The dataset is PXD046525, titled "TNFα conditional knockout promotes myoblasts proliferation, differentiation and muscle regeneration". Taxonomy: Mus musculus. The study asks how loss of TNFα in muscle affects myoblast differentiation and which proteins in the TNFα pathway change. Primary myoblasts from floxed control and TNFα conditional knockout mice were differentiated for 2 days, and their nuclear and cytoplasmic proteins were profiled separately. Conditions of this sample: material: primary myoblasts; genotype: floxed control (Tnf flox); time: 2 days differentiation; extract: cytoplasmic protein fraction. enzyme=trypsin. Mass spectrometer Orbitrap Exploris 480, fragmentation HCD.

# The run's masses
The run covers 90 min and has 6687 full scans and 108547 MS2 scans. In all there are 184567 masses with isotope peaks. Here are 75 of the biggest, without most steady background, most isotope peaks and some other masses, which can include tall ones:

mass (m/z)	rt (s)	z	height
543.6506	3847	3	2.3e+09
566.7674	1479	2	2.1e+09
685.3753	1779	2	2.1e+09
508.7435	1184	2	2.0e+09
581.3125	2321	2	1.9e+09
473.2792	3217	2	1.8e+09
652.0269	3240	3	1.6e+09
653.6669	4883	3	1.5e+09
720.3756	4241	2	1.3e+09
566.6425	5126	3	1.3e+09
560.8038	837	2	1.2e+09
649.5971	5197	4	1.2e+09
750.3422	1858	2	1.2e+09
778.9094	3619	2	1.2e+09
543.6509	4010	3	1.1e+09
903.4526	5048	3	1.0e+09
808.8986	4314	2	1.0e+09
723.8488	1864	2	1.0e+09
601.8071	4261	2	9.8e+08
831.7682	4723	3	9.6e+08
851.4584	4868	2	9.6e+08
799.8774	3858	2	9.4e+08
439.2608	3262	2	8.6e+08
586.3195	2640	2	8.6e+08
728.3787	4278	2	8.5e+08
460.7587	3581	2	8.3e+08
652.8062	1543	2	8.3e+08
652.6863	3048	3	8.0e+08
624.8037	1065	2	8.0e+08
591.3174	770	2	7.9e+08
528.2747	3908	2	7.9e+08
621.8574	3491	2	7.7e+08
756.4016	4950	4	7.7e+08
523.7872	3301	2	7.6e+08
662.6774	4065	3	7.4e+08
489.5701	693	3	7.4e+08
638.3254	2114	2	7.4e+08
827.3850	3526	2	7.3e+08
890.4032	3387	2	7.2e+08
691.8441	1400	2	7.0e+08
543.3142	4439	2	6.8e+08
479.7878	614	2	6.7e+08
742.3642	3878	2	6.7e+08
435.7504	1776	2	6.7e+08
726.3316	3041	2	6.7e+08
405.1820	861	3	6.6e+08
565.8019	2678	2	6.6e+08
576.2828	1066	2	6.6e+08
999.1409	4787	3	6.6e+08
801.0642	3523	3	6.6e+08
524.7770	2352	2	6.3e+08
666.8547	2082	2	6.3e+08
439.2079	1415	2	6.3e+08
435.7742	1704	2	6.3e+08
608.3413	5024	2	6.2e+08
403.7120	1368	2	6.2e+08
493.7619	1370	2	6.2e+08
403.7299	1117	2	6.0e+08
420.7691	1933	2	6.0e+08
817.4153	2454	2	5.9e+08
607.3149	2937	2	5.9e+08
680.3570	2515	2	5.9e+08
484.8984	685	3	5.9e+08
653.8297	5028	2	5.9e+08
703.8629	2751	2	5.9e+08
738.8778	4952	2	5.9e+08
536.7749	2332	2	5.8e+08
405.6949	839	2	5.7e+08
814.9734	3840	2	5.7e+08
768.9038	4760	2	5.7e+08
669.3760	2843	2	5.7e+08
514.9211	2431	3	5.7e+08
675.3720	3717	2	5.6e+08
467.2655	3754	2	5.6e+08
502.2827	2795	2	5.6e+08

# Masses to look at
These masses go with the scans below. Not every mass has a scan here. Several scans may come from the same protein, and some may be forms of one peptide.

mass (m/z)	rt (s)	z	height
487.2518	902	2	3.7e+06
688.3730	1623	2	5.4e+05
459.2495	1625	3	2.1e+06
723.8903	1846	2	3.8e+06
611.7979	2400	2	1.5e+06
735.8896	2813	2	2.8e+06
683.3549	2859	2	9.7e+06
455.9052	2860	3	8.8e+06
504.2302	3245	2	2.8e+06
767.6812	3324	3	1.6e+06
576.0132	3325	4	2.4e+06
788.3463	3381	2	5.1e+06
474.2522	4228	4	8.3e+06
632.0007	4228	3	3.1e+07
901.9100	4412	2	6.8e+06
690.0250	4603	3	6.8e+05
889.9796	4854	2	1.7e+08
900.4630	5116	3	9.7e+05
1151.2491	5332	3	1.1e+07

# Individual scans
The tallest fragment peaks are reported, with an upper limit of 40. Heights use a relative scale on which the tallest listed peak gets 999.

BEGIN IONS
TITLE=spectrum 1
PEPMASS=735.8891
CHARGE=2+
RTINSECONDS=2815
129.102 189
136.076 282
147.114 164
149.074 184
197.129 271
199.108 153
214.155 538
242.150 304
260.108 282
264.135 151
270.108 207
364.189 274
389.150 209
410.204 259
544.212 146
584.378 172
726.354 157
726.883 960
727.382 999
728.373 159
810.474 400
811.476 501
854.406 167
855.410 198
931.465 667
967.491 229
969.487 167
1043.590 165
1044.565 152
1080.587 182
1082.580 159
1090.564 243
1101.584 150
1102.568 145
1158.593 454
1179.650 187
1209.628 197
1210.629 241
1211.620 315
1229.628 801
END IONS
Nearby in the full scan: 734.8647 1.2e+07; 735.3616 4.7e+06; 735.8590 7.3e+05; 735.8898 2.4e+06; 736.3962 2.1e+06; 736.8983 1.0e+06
Fragment annotation:
199.108  internal PT
214.155  a2
242.150  b2
364.189  y3
410.204  b5-NH3
726.883  p-H2O^2
727.382  p-NH3^2
728.373  y6-NH3
931.465  y8
1044.565  y9
1090.564  b11-NH3
1101.584  y10
1158.593  y11
1211.620  y12-H2O
1229.628  y12
Best candidate: QLAGGIGERPQPTF, probability 90%

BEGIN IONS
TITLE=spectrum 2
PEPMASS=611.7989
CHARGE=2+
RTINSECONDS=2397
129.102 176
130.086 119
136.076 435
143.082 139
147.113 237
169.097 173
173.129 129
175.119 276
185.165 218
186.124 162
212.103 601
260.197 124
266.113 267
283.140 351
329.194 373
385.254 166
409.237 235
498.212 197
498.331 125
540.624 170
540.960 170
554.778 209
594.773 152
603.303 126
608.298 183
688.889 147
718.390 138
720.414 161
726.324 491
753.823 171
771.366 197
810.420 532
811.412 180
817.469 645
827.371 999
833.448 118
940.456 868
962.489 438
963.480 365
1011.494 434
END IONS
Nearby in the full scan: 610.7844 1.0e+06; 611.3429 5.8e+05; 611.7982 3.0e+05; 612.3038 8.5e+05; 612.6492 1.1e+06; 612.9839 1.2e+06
Fragment annotation:
136.076  imm(Y)
169.097  internal PA
175.119  y1
212.103  b2
266.113  b3-NH3
283.140  b3
498.212  y3
554.778  y9^2
726.324  y5
827.371  y6
940.456  y7
1011.494  y8
Best candidate: NPALTDIYC(+57.02)R, probability 99%

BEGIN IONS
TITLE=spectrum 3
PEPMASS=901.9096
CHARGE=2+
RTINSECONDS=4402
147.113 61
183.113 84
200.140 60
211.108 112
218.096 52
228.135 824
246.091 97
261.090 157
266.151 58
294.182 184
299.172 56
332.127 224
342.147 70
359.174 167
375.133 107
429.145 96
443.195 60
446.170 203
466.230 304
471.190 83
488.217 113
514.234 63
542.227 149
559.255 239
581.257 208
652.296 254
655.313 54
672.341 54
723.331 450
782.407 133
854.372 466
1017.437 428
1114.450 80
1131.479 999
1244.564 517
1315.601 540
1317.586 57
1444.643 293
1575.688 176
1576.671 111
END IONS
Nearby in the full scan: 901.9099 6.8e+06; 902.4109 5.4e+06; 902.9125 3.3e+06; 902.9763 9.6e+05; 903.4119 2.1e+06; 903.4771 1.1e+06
Fragment annotation:
147.113  y1
200.140  a2
211.108  b2-NH3
218.096  internal NM-CO
228.135  b2
246.091  internal NM
261.090  internal ME
294.182  y2
299.172  internal AIN
332.127  internal MEA
342.147  b3-NH3
359.174  b3
375.133  internal NME
446.170  internal NMEA
466.230  y4
471.190  b4-NH3
488.217  b4
542.227  b5-NH3
559.255  b5
581.257  y5
652.296  y6
655.313  b6-NH3
672.341  b6
723.331  y7
854.372  y8
1017.437  y9
1114.450  y10-NH3
1131.479  y10
1244.564  y11
1315.601  y12
1444.643  y13
1575.688  y14
Best candidate: LNMEAINYMAADGDFK, probability 99%

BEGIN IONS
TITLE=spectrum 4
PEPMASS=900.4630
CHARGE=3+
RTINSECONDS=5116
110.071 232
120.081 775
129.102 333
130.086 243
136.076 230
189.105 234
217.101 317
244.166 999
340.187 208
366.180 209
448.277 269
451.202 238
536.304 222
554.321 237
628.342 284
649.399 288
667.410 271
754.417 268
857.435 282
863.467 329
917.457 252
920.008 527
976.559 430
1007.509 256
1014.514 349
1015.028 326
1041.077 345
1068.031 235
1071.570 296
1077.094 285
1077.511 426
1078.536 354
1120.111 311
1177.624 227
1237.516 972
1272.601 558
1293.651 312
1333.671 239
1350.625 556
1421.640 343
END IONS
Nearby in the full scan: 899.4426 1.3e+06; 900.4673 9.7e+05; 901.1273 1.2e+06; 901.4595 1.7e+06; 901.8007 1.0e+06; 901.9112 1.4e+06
Fragment annotation:
129.102  y1-H2O
130.086  y1-NH3
189.105  a2
217.101  b2
244.166  y2
863.467  y15^2
920.008  y16^2
976.559  y17^2
1041.077  y18^2
1120.111  y20^2
1177.624  y21^2
1293.651  y23^2
Best candidate: ICEDSAEILDSDVLDRPLNIMIPK, probability 90%

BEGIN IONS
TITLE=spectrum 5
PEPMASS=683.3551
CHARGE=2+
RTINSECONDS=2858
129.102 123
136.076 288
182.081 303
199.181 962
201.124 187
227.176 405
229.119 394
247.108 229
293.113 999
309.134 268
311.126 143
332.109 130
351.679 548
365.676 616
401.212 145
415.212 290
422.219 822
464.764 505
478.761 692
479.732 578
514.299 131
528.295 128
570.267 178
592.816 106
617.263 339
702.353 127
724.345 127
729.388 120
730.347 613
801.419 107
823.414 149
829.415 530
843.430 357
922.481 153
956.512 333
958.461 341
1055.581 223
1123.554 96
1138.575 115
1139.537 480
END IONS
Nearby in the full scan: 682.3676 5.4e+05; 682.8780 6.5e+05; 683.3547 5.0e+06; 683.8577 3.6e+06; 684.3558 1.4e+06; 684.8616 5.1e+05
Fragment annotation:
136.076  imm(Y)
182.081  y1
199.181  a2
201.124  internal VE-CO
227.176  b2
229.119  internal VE
293.113  y2-H2O
311.126  y2
422.219  b7^2
478.761  b8^2
528.295  b9^2
570.267  y9^2
592.816  b10^2
617.263  internal PHMHN
729.388  b6
730.347  internal PHMHNI
843.430  b7
956.512  b8
1055.581  b9
1139.537  y9
Best candidate: LLPHMHNIVEY, probability 99%

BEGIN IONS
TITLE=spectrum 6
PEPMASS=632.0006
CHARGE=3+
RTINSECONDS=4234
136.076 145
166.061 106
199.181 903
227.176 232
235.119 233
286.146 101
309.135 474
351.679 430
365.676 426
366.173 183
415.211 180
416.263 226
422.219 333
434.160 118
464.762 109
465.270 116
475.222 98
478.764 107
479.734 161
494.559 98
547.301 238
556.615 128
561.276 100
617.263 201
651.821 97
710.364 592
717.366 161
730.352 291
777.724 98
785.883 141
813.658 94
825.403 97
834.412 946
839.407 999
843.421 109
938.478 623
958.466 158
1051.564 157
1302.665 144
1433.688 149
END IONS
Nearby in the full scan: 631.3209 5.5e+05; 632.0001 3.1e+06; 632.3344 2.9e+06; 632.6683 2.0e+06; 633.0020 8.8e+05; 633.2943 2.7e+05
Compared with scan 5, the neutral mass is about 528.28 Da heavier. Recurring here: scan 5's b2, b7, b7^2 and b8^2. Moved by the same mass, divided by the ion's charge: scan 5's y1 to 710.364 (y5 here), y2 to 839.407 (y6 here), y9^2 to 834.412 (y13^2 here).
Fragment annotation:
136.076  imm(Y)
199.181  a2
227.176  b2
235.119  internal PH
416.263  y3
422.219  b7^2
478.764  b8^2
547.301  y4
617.263  internal PHMHN
710.364  y5
717.366  y11^2
785.883  y12^2
834.412  y13^2
839.407  y6
843.421  b7
938.478  y7
1051.564  y8
1302.665  y10
1433.688  y11
Best candidate: LLPHMHNIVEYMLQR, probability 99%

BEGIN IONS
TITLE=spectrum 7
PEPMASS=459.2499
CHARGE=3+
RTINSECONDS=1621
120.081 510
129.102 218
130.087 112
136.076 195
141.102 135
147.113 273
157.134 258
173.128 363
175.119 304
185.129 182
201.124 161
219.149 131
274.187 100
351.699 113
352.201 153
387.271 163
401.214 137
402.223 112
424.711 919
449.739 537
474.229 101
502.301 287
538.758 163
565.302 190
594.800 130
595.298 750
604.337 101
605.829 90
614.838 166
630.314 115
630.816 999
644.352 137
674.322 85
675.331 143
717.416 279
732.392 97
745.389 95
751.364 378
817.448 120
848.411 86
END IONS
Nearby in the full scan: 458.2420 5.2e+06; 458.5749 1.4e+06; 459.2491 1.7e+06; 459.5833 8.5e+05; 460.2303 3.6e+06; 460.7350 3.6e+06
Fragment annotation:
120.081  imm(F)
175.119  y1
219.149  a2
274.187  y2
387.271  y3
502.301  y4
565.302  y10^2
605.829  y11-H2O^2
614.838  y11^2
644.352  b6
732.392  y6
Best candidate: FVRPSGTEDIVR, probability 99%

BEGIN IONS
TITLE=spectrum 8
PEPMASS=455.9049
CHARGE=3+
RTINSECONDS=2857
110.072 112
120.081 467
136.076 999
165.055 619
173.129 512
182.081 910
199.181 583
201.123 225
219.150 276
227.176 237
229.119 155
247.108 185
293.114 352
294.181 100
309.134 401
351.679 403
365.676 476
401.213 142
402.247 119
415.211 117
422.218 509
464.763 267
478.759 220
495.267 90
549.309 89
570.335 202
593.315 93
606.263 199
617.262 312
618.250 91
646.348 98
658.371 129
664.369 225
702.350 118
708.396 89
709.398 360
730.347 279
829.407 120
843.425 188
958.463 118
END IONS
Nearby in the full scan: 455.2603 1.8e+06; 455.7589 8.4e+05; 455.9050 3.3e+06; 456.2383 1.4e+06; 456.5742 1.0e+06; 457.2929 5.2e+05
The same neutral mass as scan 5, at another charge and at about the same time. Recurring here: scan 5's b2, b7, b7^2, b8^2 and y1.
Fragment annotation:
110.072  imm(H)
136.076  imm(Y)
182.081  y1
199.181  a2
227.176  b2
293.114  y2-H2O
422.218  b7^2
478.759  b8^2
617.262  internal PHMHN
730.347  internal PHMHNI
843.425  b7
Best candidate: LLPHMHNIVEY, probability 85%

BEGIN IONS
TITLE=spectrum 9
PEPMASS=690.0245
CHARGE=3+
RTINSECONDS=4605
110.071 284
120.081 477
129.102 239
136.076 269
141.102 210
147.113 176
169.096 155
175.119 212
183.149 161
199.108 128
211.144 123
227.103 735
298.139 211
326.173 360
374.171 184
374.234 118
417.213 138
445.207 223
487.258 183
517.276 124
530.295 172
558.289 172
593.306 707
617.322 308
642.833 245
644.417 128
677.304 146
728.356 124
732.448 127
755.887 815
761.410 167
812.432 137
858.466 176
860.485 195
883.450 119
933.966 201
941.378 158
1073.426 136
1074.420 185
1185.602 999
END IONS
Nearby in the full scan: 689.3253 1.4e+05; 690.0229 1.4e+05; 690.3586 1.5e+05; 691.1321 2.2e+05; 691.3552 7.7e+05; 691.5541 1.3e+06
Fragment annotation:
110.071  imm(H)
120.081  imm(F)
136.076  imm(Y)
141.102  a2
169.096  b2
175.119  y1
183.149  internal LP-CO
199.108  internal PE-CO
211.144  internal LP
227.103  internal PE
298.139  b3
326.173  internal PEV
374.171  internal PEF
417.213  a4
445.207  b4
530.295  a5
558.289  b5
593.306  y10^2
642.833  y11^2
677.304  y5
755.887  y13^2
812.432  y14^2
883.450  b8
1185.602  y10
Best candidate: APEFLPEVPLGQLHDSYR, probability 90%

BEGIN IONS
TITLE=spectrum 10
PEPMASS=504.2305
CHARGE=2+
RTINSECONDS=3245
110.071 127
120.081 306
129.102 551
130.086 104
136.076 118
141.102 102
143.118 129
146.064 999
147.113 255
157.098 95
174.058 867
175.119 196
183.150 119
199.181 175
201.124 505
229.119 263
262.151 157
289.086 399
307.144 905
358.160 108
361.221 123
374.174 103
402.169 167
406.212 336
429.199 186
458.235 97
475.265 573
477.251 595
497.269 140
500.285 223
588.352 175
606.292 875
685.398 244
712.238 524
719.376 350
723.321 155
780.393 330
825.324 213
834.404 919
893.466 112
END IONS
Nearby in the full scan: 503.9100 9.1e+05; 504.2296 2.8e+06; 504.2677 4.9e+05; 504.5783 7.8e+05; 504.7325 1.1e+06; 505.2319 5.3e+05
Fragment annotation:
129.102  y1-H2O
130.086  y1-NH3
146.064  a1
147.113  y1
174.058  b1
201.124  internal DL-CO
229.119  internal DL
289.086  b2
307.144  y2
358.160  internal DLE
374.174  a3
402.169  b3
406.212  y3
429.199  internal DLEA
477.251  y4
606.292  y5
719.376  y6
834.404  y7
Best candidate: (+42.01)-MDLEAVC(+57.02)K, probability 99%

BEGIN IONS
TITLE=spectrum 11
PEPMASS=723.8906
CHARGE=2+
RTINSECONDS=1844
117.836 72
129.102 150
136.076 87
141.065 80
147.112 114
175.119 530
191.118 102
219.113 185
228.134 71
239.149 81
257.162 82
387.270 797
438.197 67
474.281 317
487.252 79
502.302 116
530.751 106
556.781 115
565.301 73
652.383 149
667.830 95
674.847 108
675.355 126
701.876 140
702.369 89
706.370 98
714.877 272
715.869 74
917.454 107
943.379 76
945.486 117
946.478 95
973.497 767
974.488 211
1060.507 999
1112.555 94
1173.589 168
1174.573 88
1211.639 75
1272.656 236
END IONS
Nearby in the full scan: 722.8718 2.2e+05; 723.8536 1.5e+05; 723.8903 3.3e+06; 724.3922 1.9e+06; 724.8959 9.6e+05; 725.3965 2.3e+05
Against scan 7, this peptide measures about 71.04 Da heavier. Shared peaks include scan 7's y1, y3, y4 and y10^2.
Fragment annotation:
175.119  y1
191.118  a2
219.113  b2
257.162  y2-NH3
387.270  y3
474.281  b4
487.252  y9^2
502.302  y4
530.751  b10^2
556.781  y10-NH3^2
565.301  y10^2
714.877  p-H2O^2
945.486  b9
973.497  y9
1060.507  b10
1112.555  y10-NH3
1173.589  b11
1211.639  y11-NH3
1272.656  b12
Best candidate: AFVRPSGTEDIVR, probability 99%

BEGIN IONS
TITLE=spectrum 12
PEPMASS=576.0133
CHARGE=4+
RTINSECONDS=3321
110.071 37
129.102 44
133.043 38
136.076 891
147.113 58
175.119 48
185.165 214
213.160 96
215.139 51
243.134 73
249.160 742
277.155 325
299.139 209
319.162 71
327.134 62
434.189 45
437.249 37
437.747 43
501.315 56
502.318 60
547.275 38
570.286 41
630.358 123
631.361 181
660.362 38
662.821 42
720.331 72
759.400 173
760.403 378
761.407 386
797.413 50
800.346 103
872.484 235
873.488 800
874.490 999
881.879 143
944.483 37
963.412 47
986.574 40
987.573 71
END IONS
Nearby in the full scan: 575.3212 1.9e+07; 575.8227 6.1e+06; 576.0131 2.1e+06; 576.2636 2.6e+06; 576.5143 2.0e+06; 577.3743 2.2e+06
Fragment annotation:
110.071  imm(H)
129.102  y1-H2O
133.043  imm(C(cam))
136.076  imm(Y)
147.113  y1
185.165  a2
213.160  b2
319.162  y3
434.189  y4
547.275  y5
660.362  y6
662.821  y12^2
720.331  y13^2
797.413  y7
800.346  y14^2
881.879  y15^2
944.483  y8
963.412  y16^2
Best candidate: IVYYYC(+57.02)DADGHFHLIDGDK, probability 99%
Apparently also in the isolation window: YIIEELNVR/2 at m/z 574.82, with y1 175.119, b2 277.155, y4 501.315, y5 630.358, y6 759.400, b6 761.407, y7 872.484

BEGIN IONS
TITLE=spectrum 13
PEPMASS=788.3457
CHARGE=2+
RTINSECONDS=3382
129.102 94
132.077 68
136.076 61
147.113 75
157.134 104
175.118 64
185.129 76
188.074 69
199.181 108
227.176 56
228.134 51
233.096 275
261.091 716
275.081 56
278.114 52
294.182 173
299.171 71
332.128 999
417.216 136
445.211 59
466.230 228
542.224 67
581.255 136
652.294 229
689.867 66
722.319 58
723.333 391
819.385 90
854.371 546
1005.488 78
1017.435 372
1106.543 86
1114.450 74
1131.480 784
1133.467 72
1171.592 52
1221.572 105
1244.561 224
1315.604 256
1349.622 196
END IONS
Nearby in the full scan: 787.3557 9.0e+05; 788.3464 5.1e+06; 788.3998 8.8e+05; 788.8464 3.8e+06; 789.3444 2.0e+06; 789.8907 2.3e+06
Against scan 3, the neutral mass is about 227.13 Da lighter. Recurring here: that scan's y5, y6, y7, y8, y9, y10, y11 and y12. Moved by the same mass: that scan's b4 to 261.091 (b2 here), b5 to 332.128 (b3 here), b6 to 445.211 (b4 here).
Fragment annotation:
129.102  y1-H2O
136.076  imm(Y)
147.113  y1
157.134  internal AI-CO
185.129  internal AI
228.134  internal IN
233.096  a2
261.091  b2
278.114  internal NY
294.182  y2
299.171  internal AIN
332.128  b3
417.216  a4
445.211  b4
466.230  y4
542.224  b5-NH3
581.255  y5
652.294  y6
722.319  b6
723.333  y7
854.371  y8
1017.435  y9
1114.450  y10-NH3
1131.480  y10
1244.561  y11
1315.604  y12
Best candidate: MEAINYMAADGDFK, probability 99%

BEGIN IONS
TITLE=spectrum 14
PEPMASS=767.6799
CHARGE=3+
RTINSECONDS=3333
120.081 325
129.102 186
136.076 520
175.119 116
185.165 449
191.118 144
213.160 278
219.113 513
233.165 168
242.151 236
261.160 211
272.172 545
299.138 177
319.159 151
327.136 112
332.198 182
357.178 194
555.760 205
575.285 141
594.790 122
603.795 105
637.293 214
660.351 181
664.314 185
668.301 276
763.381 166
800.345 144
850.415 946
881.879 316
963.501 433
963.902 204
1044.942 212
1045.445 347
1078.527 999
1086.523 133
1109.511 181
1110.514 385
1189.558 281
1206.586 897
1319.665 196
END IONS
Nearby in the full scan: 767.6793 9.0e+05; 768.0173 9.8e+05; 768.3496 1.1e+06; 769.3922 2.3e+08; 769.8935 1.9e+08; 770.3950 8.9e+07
The same neutral mass as scan 12, at another charge and at about the same time. The peaks in common include scan 12's b2, y3, y6, y14^2 and y15^2.
Fragment annotation:
120.081  imm(F)
129.102  y1-H2O
136.076  imm(Y)
185.165  a2
213.160  b2
319.159  y3
660.351  y6
800.345  y14^2
881.879  y15^2
1044.942  y17^2
1045.445  y17^2 isotope
Best candidate: IVYYYC(+57.02)DADGHFHLIDGDK, probability 90%

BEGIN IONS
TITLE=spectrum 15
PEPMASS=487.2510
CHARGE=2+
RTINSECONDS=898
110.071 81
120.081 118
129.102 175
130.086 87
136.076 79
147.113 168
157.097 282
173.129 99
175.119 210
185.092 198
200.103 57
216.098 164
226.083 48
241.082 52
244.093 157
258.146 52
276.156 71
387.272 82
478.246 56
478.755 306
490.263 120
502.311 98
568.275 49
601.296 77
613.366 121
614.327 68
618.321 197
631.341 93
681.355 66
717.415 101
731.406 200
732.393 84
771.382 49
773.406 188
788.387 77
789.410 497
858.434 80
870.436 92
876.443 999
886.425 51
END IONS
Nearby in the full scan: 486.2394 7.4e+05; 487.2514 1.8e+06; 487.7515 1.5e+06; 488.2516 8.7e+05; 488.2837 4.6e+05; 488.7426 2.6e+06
Compared with scan 7, the neutral mass is about 402.24 Da lighter. Shared peaks include that scan's y1, y3 and y6.
Fragment annotation:
157.097  a2
175.119  y1
185.092  b2
387.272  y3
478.246  p-H2O^2
631.341  y5
732.393  y6
789.410  y7
858.434  y8-H2O
876.443  y8
Best candidate: PSGTEDIVR, probability 99%

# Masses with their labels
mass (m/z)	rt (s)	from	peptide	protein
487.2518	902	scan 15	PSGTEDIVR	Pgm3
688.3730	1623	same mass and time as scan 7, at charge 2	FVRPSGTEDIVR	Pgm3
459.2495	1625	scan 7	FVRPSGTEDIVR	Pgm3
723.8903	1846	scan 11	AFVRPSGTEDIVR	Pgm3
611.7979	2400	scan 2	NPALTDIYC(+57.02)R	Pml
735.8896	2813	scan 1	QLAGGIGERPQPTF	Pgm3
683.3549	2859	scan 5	LLPHMHNIVEY	Tnpo1
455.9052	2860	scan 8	LLPHMHNIVEY	Tnpo1
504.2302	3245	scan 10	(+42.01)-MDLEAVC(+57.02)K	Pgm3
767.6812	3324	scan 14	IVYYYC(+57.02)DADGHFHLIDGDK	Pgm3
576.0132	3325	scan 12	IVYYYC(+57.02)DADGHFHLIDGDK	Pgm3
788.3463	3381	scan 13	MEAINYMAADGDFK	Lgals1
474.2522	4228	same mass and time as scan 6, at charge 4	LLPHMHNIVEYMLQR	Tnpo1
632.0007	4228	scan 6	LLPHMHNIVEYMLQR	Tnpo1
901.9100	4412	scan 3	LNMEAINYMAADGDFK	Lgals1
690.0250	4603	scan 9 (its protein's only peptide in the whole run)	APEFLPEVPLGQLHDSYR	Bltp2 (rests on one peptide)
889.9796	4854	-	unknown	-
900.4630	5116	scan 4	ICEDSAEILDSDVLDRPLNIMIPK	Tnpo1
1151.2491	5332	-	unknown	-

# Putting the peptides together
- Scans 1, 7, 10, 11, 12, 14 and 15: 6 peptides of Phosphoacetylglucosamine mutase (Pgm3, Q9CYR6). These scans cover residues 1-8, 282-300, 493-505 and 529-542 of its 542 residues.
- Scans 3 and 13: 2 peptides of Galectin-1 (Lgals1, P16045). These scans cover residues 113-128 of its 135 residues.
- Scans 4, 5, 6 and 8: 3 peptides of Transportin-1 (Tnpo1, Q8BFY9). These scans cover residues 163-186 and 258-272 of its 898 residues.